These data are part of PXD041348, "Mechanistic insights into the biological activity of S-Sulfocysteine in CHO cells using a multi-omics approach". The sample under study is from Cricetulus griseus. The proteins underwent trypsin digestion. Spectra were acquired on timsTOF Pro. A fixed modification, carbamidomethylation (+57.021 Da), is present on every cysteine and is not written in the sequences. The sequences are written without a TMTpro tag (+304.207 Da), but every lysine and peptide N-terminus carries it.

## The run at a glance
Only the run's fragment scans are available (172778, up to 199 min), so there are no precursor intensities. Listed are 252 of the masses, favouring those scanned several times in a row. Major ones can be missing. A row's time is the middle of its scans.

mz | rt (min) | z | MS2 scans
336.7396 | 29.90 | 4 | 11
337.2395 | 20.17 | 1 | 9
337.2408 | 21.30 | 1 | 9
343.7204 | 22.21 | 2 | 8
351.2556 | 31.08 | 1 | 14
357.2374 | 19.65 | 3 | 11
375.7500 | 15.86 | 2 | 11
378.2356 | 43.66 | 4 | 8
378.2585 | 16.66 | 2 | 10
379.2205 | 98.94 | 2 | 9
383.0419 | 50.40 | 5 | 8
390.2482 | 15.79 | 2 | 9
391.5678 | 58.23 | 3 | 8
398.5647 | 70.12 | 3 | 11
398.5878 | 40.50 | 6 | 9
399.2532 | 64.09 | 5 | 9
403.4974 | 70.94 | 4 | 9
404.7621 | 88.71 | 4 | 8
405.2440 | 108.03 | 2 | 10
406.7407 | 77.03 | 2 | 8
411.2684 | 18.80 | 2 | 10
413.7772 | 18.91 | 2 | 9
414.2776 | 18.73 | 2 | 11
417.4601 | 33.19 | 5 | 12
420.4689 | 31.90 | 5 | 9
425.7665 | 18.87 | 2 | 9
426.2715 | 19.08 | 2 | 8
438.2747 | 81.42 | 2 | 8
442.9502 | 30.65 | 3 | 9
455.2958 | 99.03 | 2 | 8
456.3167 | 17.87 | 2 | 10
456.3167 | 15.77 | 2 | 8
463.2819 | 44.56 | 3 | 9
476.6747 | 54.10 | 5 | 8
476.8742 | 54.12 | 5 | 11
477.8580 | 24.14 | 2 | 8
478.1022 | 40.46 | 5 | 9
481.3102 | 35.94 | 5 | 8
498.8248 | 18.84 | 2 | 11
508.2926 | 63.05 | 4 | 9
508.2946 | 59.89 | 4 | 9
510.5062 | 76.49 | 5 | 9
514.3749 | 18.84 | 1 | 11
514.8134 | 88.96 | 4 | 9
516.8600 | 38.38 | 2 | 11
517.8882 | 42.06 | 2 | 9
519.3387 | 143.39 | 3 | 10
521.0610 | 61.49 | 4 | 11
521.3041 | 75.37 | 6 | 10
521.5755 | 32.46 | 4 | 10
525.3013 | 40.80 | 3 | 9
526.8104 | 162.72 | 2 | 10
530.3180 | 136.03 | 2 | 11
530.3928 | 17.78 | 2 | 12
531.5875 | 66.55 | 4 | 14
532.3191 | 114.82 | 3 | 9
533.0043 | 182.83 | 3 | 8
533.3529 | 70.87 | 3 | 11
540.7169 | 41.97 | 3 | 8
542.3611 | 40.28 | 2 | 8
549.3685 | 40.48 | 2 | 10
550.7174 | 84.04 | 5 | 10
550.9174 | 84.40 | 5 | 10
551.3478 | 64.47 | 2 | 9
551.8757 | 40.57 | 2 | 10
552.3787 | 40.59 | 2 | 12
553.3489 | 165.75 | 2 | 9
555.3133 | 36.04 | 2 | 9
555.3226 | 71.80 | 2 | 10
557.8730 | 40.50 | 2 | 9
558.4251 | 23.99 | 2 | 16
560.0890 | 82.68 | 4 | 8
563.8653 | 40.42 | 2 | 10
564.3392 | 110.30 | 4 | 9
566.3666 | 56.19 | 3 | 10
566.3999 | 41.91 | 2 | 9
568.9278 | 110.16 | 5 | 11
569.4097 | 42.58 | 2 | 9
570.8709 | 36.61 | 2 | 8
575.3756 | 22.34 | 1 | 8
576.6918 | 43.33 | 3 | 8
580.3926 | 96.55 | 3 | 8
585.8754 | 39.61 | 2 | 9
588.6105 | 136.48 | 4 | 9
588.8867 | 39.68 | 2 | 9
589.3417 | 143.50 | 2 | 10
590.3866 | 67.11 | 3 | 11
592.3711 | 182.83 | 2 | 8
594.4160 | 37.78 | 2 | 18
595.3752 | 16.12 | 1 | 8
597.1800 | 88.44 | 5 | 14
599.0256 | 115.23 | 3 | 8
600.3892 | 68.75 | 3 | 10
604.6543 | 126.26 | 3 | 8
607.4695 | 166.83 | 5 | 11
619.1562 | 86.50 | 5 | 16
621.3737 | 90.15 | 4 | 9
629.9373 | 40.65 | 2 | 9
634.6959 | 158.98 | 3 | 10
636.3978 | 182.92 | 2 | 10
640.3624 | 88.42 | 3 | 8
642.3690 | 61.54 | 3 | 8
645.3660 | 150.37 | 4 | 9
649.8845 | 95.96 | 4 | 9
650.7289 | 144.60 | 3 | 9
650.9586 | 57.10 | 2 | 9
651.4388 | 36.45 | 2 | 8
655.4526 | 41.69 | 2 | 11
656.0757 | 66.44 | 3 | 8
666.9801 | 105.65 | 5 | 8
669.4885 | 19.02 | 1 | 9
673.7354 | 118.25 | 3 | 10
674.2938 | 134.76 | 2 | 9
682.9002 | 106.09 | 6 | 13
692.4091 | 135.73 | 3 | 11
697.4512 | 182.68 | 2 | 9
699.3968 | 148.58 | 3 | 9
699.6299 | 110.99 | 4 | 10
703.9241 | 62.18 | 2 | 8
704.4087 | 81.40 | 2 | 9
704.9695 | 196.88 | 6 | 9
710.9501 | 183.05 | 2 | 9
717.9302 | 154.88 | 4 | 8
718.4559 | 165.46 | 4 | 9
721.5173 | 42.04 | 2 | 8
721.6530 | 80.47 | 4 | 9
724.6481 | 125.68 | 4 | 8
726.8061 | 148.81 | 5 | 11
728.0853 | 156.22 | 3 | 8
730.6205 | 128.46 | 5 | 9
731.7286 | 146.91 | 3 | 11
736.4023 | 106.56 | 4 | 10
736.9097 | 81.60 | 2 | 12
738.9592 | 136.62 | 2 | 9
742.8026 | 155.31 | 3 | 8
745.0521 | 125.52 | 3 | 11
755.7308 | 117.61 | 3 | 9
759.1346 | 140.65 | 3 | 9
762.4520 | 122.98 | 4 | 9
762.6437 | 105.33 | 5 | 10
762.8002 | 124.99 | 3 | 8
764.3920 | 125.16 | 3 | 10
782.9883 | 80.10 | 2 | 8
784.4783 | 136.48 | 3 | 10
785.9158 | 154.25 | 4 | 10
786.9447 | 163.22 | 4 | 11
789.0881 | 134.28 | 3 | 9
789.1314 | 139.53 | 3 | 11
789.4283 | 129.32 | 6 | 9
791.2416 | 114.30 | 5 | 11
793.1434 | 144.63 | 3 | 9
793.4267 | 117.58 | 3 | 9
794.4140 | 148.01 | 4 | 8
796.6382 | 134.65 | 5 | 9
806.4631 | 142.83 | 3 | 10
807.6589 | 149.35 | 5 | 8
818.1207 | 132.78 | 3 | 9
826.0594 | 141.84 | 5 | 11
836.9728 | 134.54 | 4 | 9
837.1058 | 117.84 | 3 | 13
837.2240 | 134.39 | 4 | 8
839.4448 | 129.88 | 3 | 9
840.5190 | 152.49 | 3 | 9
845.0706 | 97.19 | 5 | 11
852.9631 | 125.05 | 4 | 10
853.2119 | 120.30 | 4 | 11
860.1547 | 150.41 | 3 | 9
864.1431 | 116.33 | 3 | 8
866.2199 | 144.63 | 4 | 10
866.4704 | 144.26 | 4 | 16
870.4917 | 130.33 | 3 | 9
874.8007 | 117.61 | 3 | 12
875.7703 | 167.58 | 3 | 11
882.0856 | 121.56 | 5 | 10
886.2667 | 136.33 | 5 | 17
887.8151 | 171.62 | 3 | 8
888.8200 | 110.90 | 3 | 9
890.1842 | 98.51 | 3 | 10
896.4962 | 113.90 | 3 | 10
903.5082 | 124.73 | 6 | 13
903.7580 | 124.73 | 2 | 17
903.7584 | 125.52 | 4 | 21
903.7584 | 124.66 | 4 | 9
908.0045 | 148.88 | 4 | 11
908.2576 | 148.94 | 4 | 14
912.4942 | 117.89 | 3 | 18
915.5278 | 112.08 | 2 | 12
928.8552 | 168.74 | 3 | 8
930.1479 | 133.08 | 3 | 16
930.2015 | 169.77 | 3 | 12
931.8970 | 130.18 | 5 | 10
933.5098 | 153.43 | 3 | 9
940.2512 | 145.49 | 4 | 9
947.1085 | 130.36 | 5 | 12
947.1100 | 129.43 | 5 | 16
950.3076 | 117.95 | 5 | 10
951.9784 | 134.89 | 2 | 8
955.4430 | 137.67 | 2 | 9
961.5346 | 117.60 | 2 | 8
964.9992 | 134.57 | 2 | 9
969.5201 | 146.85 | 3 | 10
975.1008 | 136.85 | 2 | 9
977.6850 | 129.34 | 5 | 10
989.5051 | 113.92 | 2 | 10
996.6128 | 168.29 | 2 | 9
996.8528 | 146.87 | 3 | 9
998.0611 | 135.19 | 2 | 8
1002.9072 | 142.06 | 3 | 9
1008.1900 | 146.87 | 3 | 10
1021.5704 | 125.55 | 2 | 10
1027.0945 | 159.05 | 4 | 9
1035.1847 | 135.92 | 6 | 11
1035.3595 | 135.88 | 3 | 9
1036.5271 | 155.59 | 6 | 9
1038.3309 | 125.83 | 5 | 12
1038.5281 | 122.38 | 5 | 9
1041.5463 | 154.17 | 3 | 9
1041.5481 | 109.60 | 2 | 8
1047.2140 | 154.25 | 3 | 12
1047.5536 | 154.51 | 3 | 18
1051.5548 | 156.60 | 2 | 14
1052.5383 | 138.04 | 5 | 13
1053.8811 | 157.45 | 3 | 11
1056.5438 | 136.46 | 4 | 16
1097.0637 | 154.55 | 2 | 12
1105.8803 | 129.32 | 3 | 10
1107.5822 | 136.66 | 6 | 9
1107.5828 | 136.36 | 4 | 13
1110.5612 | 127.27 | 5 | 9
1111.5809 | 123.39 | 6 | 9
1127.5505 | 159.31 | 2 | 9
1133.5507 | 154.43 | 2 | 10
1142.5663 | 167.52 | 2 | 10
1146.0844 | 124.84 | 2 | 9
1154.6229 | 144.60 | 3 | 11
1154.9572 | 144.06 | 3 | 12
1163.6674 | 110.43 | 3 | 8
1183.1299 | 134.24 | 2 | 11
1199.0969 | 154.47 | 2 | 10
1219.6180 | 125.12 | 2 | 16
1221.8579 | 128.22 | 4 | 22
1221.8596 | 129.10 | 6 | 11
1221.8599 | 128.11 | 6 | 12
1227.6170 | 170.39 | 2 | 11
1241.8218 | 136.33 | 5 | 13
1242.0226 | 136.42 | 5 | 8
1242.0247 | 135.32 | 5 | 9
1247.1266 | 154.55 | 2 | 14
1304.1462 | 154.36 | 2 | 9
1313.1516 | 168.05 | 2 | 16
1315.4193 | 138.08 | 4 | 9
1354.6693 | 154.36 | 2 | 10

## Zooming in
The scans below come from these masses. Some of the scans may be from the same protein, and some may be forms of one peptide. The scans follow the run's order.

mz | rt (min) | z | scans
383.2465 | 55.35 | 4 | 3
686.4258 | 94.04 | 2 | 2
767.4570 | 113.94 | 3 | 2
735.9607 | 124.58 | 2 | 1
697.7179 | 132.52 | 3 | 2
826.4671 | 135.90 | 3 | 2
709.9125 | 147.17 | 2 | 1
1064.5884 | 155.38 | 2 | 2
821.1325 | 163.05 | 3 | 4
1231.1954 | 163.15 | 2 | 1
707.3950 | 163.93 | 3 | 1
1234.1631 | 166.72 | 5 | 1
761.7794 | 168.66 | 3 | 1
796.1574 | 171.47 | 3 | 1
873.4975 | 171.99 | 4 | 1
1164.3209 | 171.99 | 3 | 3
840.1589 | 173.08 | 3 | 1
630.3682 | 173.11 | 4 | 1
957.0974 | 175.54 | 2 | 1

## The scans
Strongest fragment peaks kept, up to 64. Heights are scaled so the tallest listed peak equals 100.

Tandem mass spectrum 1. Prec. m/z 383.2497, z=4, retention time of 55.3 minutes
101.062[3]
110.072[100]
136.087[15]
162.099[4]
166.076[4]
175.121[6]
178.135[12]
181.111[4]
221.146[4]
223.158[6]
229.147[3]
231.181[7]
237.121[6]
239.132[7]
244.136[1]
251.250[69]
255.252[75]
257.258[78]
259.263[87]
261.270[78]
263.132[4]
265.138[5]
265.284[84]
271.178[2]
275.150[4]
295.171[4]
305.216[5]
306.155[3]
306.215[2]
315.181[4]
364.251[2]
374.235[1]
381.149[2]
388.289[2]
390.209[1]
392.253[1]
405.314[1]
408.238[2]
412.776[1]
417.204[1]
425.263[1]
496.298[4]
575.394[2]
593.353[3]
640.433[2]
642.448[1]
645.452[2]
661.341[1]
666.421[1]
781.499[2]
Assignments:
- 110.072: immonium H
- 175.121: y1
- 271.178: y2-NH3
- 305.216: tag ion
- 364.251: a1
- 392.253: b1
- 408.238: y3-NH3
- 412.776: b2^2
- 425.263: y3
- 496.298: y4
- 593.353: y5
Peptide matches:
- SKIPAHLR (prob. 99%)

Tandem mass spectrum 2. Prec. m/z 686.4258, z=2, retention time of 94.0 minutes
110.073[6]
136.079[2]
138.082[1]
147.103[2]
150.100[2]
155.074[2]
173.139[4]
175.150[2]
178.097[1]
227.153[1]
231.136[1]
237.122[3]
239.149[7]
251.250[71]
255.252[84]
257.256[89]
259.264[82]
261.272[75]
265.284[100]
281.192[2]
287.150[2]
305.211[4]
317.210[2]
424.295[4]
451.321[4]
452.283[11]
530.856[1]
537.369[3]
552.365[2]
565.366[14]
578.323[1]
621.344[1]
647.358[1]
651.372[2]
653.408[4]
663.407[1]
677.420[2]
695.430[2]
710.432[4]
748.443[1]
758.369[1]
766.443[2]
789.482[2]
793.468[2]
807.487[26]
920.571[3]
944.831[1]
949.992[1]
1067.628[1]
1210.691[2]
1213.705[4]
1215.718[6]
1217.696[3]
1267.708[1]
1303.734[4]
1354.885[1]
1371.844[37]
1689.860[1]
Assignments:
- 305.211: tag ion
- 451.321: y1
- 452.283: b1
- 537.369: a2
- 552.365: y2
- 565.366: b2
- 653.408: y3
- 677.420: precursor-H2O^2
- 710.432: y4
- 789.482: y5-H2O
- 807.487: y5
- 920.571: y6
- 1371.844: precursor
Peptide matches:
- FIPGTTK (prob. 90%)

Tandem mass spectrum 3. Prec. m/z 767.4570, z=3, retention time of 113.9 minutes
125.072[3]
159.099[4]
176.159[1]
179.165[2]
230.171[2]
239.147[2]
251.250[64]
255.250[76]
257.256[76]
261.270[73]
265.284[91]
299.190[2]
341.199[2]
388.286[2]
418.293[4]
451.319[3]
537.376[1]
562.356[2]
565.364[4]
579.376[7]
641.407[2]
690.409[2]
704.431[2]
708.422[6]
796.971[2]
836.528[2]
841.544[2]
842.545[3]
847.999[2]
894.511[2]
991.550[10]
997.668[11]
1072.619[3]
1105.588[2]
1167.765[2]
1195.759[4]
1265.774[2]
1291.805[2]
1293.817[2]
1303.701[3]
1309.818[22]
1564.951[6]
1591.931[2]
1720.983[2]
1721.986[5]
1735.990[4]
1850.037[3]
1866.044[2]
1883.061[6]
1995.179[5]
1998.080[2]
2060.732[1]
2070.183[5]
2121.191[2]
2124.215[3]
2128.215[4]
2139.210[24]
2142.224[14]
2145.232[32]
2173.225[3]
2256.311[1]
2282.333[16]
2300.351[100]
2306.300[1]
Assignments:
- 418.293: b1
- 451.319: y1
- 537.376: a2
- 562.356: y2-NH3
- 565.364: b2
- 579.376: y2
- 690.409: y3-H2O
- 708.422: y3
- 796.971: b8^2
- 894.511: y4
- 991.550: y5
- 997.668: b3
- 1105.588: y6
- 1167.765: a5
- 1195.759: b5
- 1291.805: b6-H2O
- 1303.701: y8
- 1309.818: b6
- 1721.986: b9
- 1735.990: y9
- 1850.037: b10
- 1866.044: y10-NH3
- 1883.061: y10
- 2300.351: precursor
Peptide matches:
- LFKPTNPWEQK (prob. 90%)

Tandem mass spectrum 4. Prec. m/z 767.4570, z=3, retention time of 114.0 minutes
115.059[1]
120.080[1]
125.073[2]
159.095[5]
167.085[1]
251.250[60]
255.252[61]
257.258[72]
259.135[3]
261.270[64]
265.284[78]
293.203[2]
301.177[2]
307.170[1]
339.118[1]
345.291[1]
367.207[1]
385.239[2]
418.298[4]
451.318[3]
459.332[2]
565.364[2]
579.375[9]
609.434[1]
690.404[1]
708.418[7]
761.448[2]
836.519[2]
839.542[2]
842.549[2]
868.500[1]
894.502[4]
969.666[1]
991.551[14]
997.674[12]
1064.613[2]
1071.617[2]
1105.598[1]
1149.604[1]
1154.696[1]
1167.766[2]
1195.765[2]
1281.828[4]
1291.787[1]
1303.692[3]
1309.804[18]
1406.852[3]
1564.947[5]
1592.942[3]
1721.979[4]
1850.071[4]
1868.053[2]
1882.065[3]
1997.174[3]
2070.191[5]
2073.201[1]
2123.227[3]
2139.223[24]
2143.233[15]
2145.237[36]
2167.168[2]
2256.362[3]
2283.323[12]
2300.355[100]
Same precursor as scan 3 and at about the same time. Shared peaks include that scan's b9, y1, y2, y3, y4, y5, y6 and y8.
Assignments:
- 120.080: immonium F
- 418.298: b1
- 451.318: y1
- 565.364: b2
- 579.375: y2
- 690.404: y3-H2O
- 708.418: y3
- 761.448: precursor-H2O^3
- 868.500: y9^2
- 894.502: y4
- 969.666: a3
- 991.551: y5
- 997.674: b3
- 1105.598: y6
- 1167.766: a5
- 1195.765: b5
- 1291.787: b6-H2O
- 1303.692: y8
- 1309.804: b6
- 1406.852: b7
- 1564.947: a8
- 1592.942: b8
- 1721.979: b9
- 2300.355: precursor
Peptide matches:
- LFKPTNPWEQK (prob. 90%)

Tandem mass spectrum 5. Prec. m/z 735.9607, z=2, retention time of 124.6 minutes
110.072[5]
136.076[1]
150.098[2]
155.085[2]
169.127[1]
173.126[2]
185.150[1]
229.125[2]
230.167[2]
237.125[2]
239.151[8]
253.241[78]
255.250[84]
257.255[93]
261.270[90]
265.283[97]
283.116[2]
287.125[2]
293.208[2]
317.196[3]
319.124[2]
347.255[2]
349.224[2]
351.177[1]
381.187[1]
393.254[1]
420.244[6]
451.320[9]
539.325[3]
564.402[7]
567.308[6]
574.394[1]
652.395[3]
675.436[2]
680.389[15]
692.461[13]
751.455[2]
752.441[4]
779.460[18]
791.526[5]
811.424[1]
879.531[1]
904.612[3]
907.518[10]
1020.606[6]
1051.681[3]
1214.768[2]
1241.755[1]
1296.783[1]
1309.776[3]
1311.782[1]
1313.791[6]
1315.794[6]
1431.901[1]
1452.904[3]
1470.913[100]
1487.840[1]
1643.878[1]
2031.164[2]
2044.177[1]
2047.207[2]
Assignments:
- 420.244: b1
- 451.320: y1
- 564.402: y2
- 567.308: b2
- 652.395: a3
- 675.436: y3-NH3
- 680.389: b3
- 692.461: y3
- 779.460: b4
- 791.526: y4
- 904.612: y5
- 907.518: b5
- 1020.606: b6
- 1051.681: y6
- 1470.913: precursor
Peptide matches:
- DFLVQIK (prob. 90%)

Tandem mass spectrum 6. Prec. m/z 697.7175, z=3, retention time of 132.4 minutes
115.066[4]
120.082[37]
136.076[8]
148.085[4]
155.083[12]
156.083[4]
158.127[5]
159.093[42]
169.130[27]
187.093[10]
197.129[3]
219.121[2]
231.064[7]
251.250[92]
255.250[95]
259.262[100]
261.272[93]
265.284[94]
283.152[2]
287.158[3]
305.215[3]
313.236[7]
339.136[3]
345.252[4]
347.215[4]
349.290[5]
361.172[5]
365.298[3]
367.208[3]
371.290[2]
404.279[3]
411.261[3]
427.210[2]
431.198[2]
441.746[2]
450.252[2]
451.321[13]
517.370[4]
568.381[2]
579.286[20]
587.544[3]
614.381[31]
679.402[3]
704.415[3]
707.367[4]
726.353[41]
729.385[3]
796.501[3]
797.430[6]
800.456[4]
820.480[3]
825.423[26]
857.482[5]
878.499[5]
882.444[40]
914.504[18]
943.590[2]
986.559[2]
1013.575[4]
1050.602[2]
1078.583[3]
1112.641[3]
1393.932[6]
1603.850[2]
Assignments:
- 120.082: immonium F
- 136.076: immonium Y
- 159.093: immonium W
- 305.215: tag ion
- 451.321: y1
- 579.286: b3
- 614.381: y2
- 726.353: b4
- 797.430: a5
- 800.456: y3
- 825.423: b5
- 857.482: y4
- 882.444: b6
- 914.504: y5
- 1013.575: y6
- 1112.641: y7
Peptide matches:
- GCGFVGPVVGGWYK (prob. 99%)

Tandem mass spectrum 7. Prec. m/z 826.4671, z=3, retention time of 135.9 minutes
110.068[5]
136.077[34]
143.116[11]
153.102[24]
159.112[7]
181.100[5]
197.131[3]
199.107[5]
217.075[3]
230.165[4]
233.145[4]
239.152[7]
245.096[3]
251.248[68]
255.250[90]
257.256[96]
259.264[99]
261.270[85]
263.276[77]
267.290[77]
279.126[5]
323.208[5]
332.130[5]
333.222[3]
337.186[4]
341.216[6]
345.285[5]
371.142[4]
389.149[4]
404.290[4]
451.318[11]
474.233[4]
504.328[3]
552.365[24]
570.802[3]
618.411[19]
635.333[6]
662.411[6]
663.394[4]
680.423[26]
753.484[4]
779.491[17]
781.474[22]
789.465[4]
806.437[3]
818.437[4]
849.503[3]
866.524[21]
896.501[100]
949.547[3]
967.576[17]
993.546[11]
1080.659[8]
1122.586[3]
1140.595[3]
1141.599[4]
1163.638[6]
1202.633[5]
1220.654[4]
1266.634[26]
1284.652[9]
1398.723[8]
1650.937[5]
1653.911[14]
Assignments:
- 136.077: immonium Y
- 389.149: int(PM[Oxidation]SG)
- 451.318: y1
- 552.365: y2
- 618.411: b3
- 662.411: y3-H2O
- 663.394: y3-NH3
- 680.423: y3
- 753.484: a4
- 779.491: y4
- 781.474: b4
- 849.503: y5-NH3
- 866.524: y5
- 896.501: b5
- 967.576: y6
- 993.546: b6
- 1080.659: y7
- 1122.586: b7-H2O
- 1140.595: b7
- 1141.599: b7+i
- 1266.634: b9-H2O
- 1284.652: b9
Peptide matches:
- VTLYDPM[Oxidation]SGILTSVQTK (prob. 99%)

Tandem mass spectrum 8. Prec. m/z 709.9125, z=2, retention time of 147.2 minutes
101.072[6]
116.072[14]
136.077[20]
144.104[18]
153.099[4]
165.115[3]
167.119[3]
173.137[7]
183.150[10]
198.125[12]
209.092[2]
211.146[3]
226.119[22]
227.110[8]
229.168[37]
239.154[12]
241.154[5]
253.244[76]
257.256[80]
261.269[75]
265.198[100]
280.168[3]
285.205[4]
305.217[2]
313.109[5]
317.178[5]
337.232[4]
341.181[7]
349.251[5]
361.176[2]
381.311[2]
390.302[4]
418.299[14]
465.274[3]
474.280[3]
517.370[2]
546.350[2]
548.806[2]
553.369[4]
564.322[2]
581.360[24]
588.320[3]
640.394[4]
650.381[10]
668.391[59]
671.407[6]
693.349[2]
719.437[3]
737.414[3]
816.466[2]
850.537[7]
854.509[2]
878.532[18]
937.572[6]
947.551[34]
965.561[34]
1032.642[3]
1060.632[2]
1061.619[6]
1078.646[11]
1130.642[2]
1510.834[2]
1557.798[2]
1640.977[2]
Assignments:
- 101.072: immonium Q
- 116.072: y1
- 136.077: immonium Y
- 226.119: y2-H2O
- 341.181: y3
- 390.302: a1
- 418.299: b1
- 553.369: a2
- 581.360: b2
- 640.394: a3
- 650.381: b3-H2O
- 668.391: b3
- 850.537: a5
- 878.532: b5
- 937.572: a6
- 947.551: b6-H2O
- 965.561: b6
- 1060.632: b7-H2O
- 1078.646: b7
Peptide matches:
- IYSPLSLPQP (prob. 99%)

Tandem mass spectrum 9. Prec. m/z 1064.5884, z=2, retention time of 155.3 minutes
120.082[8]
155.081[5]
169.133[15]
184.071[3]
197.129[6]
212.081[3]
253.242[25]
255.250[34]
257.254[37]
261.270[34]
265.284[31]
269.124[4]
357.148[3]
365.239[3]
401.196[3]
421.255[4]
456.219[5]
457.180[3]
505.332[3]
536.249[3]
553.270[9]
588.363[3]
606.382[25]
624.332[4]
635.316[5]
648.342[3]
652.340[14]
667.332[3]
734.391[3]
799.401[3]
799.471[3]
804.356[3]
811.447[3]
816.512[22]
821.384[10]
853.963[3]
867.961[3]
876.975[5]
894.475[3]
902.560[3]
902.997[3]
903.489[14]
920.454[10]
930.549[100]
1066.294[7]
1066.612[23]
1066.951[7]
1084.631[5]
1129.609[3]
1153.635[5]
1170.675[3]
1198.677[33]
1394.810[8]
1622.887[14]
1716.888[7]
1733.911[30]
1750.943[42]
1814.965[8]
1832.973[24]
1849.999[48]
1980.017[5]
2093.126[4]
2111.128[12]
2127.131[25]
Assignments:
- 120.082: immonium F
- 155.081: int(PG)
- 169.133: int(PV-CO)
- 197.129: int(PV)
- 269.124: int(NPG)
- 456.219: int(VNNQ)
- 505.332: b2
- 553.270: int(PVNNQ)
- 588.363: b3-H2O
- 606.382: b3
- 652.340: int(PVNNQV)
- 734.391: y6
- 816.512: b5
- 902.560: a6
- 930.549: b6
- 1066.612: b8-H2O
- 1084.631: b8
- 1170.675: a9
- 1198.677: b9
- 1394.810: b11
- 1622.887: b13
- 1733.911: b14-NH3
- 1750.943: b14
- 1832.973: b15-NH3
- 1849.999: b15
- 1980.017: b16-NH3
Peptide matches:
- ISTPLNPGNPVNNQVFI (prob. 99%)

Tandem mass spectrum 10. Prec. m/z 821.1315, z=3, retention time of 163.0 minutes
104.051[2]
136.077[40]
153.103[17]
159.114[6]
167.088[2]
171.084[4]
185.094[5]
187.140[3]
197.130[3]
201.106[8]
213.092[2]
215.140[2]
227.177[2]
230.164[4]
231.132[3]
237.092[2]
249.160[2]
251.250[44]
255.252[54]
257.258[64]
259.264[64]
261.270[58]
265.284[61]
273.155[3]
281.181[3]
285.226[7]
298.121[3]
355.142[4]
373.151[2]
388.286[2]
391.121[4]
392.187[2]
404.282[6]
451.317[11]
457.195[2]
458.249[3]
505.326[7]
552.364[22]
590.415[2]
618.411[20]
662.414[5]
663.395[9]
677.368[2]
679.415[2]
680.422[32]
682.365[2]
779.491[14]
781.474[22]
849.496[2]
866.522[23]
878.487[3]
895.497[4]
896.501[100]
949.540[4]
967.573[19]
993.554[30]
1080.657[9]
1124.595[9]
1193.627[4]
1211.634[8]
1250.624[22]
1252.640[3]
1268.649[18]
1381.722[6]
Relative to scan 7, the neutral mass is about 16.01 Da lighter. The peaks in common include scan 7's b6, y1, y2, y3, y4, y5, y6 and y7. Moved by the same mass: that scan's b7 to 1124.595, b9 to 1268.649.
Assignments:
- 104.051: immonium M
- 136.077: immonium Y
- 215.140: int(TL)
- 373.151: int(PMSG)
- 404.282: b1
- 451.317: y1
- 505.326: b2
- 552.364: y2
- 590.415: a3
- 618.411: b3
- 662.414: y3-H2O
- 663.395: y3-NH3
- 680.422: y3
- 779.491: y4
- 781.474: b4
- 849.496: y5-NH3
- 866.522: y5
- 878.487: b5-H2O
- 896.501: b5
- 967.573: y6
- 993.554: b6
- 1080.657: y7
- 1124.595: b7
- 1193.627: b8-H2O
- 1211.634: b8
- 1250.624: b9-H2O
- 1268.649: b9
- 1381.722: b10
Peptide matches:
- VTLYDPMSGILTSVQTK (prob. 99%)

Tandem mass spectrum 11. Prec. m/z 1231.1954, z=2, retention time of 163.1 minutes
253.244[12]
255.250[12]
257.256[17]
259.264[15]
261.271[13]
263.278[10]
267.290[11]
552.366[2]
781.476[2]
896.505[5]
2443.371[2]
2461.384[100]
Same neutral mass as scan 10, in a different charge state and at about the same time. The peaks in common include that scan's b4, b5 and y2.
Assignments:
- 552.366: y2
- 781.476: b4
- 896.505: b5
- 2461.384: precursor
Peptide matches:
- VTLYDPMSGILTSVQTK (prob. 60%)

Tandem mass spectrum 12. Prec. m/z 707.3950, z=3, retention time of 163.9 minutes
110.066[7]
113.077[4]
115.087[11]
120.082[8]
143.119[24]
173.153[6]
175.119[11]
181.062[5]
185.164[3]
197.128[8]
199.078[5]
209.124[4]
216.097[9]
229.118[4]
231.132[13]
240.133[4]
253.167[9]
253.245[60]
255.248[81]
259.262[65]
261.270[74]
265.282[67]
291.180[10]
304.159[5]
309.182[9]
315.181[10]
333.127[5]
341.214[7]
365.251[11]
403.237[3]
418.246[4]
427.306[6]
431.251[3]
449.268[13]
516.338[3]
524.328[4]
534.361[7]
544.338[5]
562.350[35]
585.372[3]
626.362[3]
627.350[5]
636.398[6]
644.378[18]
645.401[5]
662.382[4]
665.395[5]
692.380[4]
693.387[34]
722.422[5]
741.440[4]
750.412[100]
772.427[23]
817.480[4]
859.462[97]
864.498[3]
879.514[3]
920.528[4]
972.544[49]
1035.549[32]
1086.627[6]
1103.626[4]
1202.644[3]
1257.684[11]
Assignments:
- 175.119: y1
- 216.097: int(SQ)
- 229.118: int(DI)
- 304.159: y2
- 403.237: y3
- 431.251: b2-H2O
- 449.268: b2
- 534.361: a3
- 544.338: b3-H2O
- 562.350: b3
- 626.362: y5-H2O
- 627.350: y5-NH3
- 644.378: y5
- 665.395: a4
- 693.387: b4
- 722.422: a5
- 750.412: b5
- 772.427: y6
- 859.462: y7
- 920.528: b7
- 972.544: y8
- 1035.549: b8
- 1257.684: y11
Peptide matches:
- GSLMGLGDIISQQLVER (prob. 99%)

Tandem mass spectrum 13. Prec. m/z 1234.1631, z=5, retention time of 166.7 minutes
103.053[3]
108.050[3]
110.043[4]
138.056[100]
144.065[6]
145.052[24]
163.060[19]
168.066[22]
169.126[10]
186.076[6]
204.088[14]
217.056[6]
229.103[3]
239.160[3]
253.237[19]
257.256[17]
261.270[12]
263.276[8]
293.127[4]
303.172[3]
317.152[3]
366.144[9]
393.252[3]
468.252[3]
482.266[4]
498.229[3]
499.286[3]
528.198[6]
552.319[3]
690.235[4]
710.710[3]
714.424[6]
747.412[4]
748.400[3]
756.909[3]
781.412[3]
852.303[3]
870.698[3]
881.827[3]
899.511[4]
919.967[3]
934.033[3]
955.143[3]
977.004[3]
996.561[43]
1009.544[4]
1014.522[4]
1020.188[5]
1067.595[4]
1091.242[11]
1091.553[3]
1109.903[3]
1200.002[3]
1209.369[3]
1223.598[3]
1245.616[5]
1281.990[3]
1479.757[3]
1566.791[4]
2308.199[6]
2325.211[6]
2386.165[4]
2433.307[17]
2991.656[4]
Assignments: none
Peptide matches: not identified

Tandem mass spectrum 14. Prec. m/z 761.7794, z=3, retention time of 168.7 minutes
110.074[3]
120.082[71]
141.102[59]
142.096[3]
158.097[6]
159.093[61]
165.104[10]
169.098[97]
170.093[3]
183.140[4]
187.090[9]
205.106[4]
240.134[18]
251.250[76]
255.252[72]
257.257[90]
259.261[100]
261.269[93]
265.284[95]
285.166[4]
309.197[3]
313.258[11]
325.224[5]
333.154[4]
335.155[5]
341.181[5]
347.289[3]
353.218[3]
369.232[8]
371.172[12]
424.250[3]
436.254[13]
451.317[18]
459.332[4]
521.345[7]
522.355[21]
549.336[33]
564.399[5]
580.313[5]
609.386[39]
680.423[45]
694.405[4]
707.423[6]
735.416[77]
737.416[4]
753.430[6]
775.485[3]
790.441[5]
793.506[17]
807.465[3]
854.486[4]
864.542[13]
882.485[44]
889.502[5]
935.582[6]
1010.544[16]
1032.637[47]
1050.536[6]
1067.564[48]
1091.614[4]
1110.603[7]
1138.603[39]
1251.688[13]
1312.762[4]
Assignments:
- 120.082: immonium F
- 141.102: int(PA-CO)
- 159.093: immonium W
- 169.098: int(PA)
- 240.134: int(PAA)
- 333.154: int(FQG)
- 353.218: int(AIPA)
- 436.254: b1
- 451.317: y1
- 521.345: a2
- 522.355: y2
- 549.336: b2
- 609.386: y3
- 680.423: y4
- 707.423: a3
- 735.416: b3
- 793.506: y5
- 854.486: a4
- 864.542: y6
- 882.485: b4
- 935.582: y7
- 1010.544: b5
- 1032.637: y8
- 1050.536: b6-NH3
- 1067.564: b6
- 1110.603: a7
- 1138.603: b7
- 1251.688: b8
Peptide matches:
- MLWFQGAIPAAIASAK (prob. 99%)

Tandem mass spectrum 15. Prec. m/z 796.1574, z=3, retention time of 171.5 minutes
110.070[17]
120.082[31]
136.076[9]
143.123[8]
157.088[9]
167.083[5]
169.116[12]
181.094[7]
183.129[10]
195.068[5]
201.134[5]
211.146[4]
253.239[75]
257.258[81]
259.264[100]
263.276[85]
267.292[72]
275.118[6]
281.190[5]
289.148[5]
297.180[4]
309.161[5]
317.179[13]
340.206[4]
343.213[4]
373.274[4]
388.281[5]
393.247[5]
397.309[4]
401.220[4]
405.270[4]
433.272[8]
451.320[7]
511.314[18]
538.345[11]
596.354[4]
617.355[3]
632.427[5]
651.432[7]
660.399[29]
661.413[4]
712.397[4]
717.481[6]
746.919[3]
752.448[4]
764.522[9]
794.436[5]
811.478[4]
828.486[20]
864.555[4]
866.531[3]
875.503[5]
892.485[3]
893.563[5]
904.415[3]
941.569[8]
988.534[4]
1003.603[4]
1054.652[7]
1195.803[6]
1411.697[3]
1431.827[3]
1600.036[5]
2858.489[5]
Assignments:
- 405.270: a1
- 433.272: b1
- 451.320: y1
- 511.314: y6^2
- 538.345: y2
- 651.432: y3
- 660.399: b3
- 764.522: y4
- 828.486: b5
- 893.563: y5
- 941.569: b6
- 1003.603: y6-H2O
- 1054.652: b7
Peptide matches:
- QLNPALIPTLQELLSK (prob. 99%)

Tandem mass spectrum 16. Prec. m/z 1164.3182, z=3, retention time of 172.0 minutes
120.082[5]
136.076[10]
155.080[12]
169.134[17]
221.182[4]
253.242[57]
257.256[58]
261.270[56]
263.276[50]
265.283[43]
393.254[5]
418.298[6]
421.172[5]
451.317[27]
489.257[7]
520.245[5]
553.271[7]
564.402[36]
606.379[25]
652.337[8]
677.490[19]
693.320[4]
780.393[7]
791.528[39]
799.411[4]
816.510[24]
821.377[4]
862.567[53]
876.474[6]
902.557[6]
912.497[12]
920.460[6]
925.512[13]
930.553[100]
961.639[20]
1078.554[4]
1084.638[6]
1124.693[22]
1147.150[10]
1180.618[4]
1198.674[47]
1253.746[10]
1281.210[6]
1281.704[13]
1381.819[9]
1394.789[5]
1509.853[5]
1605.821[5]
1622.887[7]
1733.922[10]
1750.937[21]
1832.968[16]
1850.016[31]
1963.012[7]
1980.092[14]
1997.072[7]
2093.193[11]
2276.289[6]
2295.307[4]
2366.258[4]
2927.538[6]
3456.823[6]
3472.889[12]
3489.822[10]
Relative to scan 9, this peptide measures about 1362.77 Da heavier. The peaks in common include that scan's b5, b6, b8, b9, b11, b13, b14 and b15.
Assignments:
- 120.082: immonium F
- 136.076: immonium Y
- 155.080: int(PG)
- 418.298: b1
- 421.172: int(QEY)
- 451.317: y1
- 553.271: int(PVNNQ)
- 564.402: y2
- 606.379: b3
- 652.337: int(PVNNQV)
- 677.490: y3
- 791.528: y4
- 816.510: b5
- 862.567: y5
- 902.557: a6
- 930.553: b6
- 961.639: y6
- 1084.638: b8
- 1124.693: y7
- 1147.150: y17^2
- 1198.674: b9
- 1253.746: y8
- 1281.210: y20^2
- 1281.704: y20^2+i
- 1381.819: y9
- 1394.789: b11
- 1622.887: b13
- 1733.922: b14-NH3
- 1750.937: b14
- 1832.968: b15-NH3
- 1850.016: b15
- 1997.072: b16
- 2276.289: y17-NH3
- 2927.538: b24
Peptide matches:
- ISTPLNPGNPVNNQVFIQEYVANLLK (prob. 99%)

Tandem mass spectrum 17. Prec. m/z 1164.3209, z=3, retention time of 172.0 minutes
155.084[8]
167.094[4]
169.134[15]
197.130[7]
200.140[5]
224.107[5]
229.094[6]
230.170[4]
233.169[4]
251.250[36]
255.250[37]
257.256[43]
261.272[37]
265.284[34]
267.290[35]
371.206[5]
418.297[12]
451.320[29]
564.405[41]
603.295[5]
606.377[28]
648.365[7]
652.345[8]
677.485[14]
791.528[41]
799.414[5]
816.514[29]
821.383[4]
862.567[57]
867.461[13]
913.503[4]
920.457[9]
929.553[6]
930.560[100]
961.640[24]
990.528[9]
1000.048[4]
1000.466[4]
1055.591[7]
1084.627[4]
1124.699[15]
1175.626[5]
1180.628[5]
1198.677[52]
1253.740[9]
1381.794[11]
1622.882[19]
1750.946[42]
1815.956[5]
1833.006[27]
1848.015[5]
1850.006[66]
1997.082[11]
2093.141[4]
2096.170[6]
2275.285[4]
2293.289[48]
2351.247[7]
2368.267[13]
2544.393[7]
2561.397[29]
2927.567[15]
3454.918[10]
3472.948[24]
The same precursor as scan 16 and at about the same time. Recurring here: that scan's y2, y3, y4, y5, y6, y7, y8 and y9.
Assignments:
- 169.134: int(PV-CO)
- 197.130: int(PV)
- 229.094: int(NN)
- 418.297: b1
- 451.320: y1
- 564.405: y2
- 606.377: b3
- 652.345: int(PVNNQV)
- 677.485: y3
- 791.528: y4
- 816.514: b5
- 862.567: y5
- 930.560: b6
- 961.640: y6
- 1084.627: b8
- 1124.699: y7
- 1198.677: b9
- 1253.740: y8
- 1381.794: y9
- 1622.882: b13
- 1750.946: b14
- 1833.006: b15-NH3
- 1850.006: b15
- 1997.082: b16
- 2093.141: b17-NH3
- 2275.285: y17-H2O
- 2293.289: y17
- 2544.393: y20-NH3
- 2561.397: y20
- 2927.567: b24
Peptide matches:
- ISTPLNPGNPVNNQVFIQEYVANLLK (prob. 99%)

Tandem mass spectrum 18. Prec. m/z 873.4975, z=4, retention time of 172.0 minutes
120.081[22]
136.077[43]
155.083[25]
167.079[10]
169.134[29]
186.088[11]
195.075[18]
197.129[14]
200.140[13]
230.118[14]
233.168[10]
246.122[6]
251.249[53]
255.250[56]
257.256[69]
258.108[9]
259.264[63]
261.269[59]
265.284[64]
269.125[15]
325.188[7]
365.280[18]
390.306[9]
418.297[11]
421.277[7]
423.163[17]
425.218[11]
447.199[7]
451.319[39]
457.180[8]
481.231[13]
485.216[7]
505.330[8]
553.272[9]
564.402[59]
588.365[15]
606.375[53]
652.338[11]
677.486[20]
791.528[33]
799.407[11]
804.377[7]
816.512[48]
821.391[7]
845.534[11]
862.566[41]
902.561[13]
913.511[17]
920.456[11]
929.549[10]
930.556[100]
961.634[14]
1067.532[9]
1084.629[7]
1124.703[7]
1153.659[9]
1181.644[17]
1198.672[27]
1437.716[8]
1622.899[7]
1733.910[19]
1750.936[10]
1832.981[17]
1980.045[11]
Same neutral mass as scan 17, in a different charge state and at about the same time. Shared peaks include that scan's b14, y1, y2, y3, y4, y5, y6 and y7.
Assignments:
- 120.081: immonium F
- 136.077: immonium Y
- 155.083: int(PG)
- 169.134: int(PV-CO)
- 186.088: int(AN)
- 197.129: int(PV)
- 258.108: int(QE)
- 269.125: int(NPG)
- 325.188: int(PLN)
- 390.306: a1
- 418.297: b1
- 451.319: y1
- 505.330: b2
- 553.272: int(PVNNQ)
- 564.402: y2
- 588.365: b3-H2O
- 606.375: b3
- 652.338: int(PVNNQV)
- 677.486: y3
- 791.528: y4
- 816.512: b5
- 845.534: y5-NH3
- 862.566: y5
- 902.561: a6
- 930.556: b6
- 961.634: y6
- 1084.629: b8
- 1124.703: y7
- 1181.644: b9-NH3
- 1198.672: b9
- 1733.910: b14-NH3
- 1750.936: b14
- 1832.981: b15-NH3
- 1980.045: b16-NH3
Peptide matches:
- ISTPLNPGNPVNNQVFIQEYVANLLK (prob. 99%)

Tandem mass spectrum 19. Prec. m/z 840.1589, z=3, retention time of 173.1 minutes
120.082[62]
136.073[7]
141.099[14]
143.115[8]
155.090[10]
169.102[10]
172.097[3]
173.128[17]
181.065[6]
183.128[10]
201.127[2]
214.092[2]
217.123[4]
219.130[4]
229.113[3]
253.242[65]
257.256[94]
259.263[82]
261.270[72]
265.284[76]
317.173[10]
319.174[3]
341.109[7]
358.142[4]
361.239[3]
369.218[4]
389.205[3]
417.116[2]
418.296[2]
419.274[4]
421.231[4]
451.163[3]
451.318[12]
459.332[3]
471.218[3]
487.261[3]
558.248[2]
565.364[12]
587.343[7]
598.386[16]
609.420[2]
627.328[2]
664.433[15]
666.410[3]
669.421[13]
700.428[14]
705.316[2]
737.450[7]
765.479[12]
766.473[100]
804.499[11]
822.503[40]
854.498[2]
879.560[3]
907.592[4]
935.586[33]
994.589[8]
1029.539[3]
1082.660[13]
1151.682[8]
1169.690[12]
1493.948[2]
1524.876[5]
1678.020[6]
Assignments:
- 120.082: immonium F
- 418.296: b1
- 451.318: y1
- 471.218: int(LNQD)
- 565.364: b2
- 598.386: y2
- 664.433: b3
- 669.421: y3
- 765.479: b4
- 766.473: y4
- 804.499: b5-H2O
- 822.503: b5
- 879.560: y5
- 907.592: a6
- 935.586: b6
- 994.589: y6
- 1082.660: b7
- 1151.682: b8-H2O
- 1169.690: b8
- 1524.876: b11
Peptide matches:
- LFVTGLFSLNQDIPAFK (prob. 99%)

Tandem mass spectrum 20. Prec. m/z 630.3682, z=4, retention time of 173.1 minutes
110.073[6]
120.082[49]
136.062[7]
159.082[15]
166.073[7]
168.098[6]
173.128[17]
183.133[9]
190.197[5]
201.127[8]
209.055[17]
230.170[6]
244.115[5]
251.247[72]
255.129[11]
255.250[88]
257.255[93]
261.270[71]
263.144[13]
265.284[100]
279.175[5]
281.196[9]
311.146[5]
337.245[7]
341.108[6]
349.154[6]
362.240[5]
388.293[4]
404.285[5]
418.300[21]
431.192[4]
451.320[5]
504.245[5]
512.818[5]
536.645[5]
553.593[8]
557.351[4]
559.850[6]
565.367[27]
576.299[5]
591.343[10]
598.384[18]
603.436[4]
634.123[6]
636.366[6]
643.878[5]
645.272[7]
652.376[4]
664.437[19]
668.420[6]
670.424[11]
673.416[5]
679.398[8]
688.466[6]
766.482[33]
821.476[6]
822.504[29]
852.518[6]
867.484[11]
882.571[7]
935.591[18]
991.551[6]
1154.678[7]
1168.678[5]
The same neutral mass as scan 19, at another charge and at about the same time. Recurring here: scan 19's b1, b2, b3, b5, b6, y1, y2 and y4.
Assignments:
- 120.082: immonium F
- 418.300: b1
- 451.320: y1
- 565.367: b2
- 598.384: y2
- 664.437: b3
- 766.482: y4
- 822.504: b5
- 935.591: b6
Peptide matches:
- LFVTGLFSLNQDIPAFK (prob. 99%)

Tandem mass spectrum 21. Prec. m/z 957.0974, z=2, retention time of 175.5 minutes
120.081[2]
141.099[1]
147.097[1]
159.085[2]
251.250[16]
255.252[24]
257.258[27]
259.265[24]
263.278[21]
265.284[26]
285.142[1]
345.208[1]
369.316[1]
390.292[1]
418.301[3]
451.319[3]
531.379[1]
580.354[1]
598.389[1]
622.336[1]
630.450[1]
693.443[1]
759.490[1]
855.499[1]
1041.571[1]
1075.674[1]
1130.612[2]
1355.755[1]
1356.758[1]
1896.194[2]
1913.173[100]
Assignments:
- 120.081: immonium F
- 418.301: b1
- 451.319: y1
- 598.389: y2
- 630.450: b3
- 855.499: y4
- 1913.173: precursor
Peptide matches:
- LVLDSIIWAFK (prob. 90%)

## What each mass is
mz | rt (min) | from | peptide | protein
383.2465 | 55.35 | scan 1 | SKIPAHLR | Nedd4
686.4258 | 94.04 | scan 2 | FIPGTTK | Mpv17
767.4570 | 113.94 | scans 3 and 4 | LFKPTNPWEQK | MT-ATP8
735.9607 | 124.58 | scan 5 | DFLVQIK | Exportin-1 (A0A061II77)
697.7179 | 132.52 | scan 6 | GCGFVGPVVGGWYK | Mpv17
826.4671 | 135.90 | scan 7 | VTLYDPM[Oxidation]SGILTSVQTK | Nedd4
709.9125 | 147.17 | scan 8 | IYSPLSLPQP | MT-ATP8
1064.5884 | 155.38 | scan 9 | ISTPLNPGNPVNNQVFI | Exportin-1 (A0A061II77)
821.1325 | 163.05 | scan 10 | VTLYDPMSGILTSVQTK | Nedd4
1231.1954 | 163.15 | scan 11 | VTLYDPMSGILTSVQTK (uncertain) | Nedd4, if the peptide is right
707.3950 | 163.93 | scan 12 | GSLMGLGDIISQQLVER | Mpv17
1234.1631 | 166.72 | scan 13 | unassigned | -
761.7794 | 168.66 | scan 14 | MLWFQGAIPAAIASAK | Ubxn4
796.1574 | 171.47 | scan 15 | QLNPALIPTLQELLSK | Exportin-1 (A0A061II77)
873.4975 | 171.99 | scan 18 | ISTPLNPGNPVNNQVFIQEYVANLLK | Exportin-1 (A0A061II77)
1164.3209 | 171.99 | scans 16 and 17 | ISTPLNPGNPVNNQVFIQEYVANLLK | Exportin-1 (A0A061II77)
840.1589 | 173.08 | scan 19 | LFVTGLFSLNQDIPAFK | Exportin-1 (A0A061II77)
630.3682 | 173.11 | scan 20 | LFVTGLFSLNQDIPAFK | Exportin-1 (A0A061II77)
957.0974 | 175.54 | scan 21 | LVLDSIIWAFK | Exportin-1 (A0A061II77)

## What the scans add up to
- Scans 1, 7 and 10: 2 peptides of E3 ubiquitin-protein ligase (Nedd4, A0A9J7FSC3). These scans cover residues 101-117 and 441-448 of its 886 residues. Scan 11 may belong here too.
- Scans 2, 6 and 12: 3 peptides of Mitochondrial inner membrane protein Mpv17 (Mpv17, A0A9J7G9L7). These scans cover residues 57-73, 91-104 and 109-115 of its 209 residues.
- Scans 3, 4 and 8: 2 peptides of ATP synthase F(0) complex subunit 8 (MT-ATP8, P14414). These scans cover residues 44-54 and 58-67 of its 67 residues.
- Scans 5, 9, 15, 16, 17, 18, 19, 20 and 21: 6 peptides of Exportin-1 (H671_1g3232, A0A061II77). These scans cover residues 851-861, 936-961, 974-990, 995-1001 and 4351-4366 of its 4590 residues.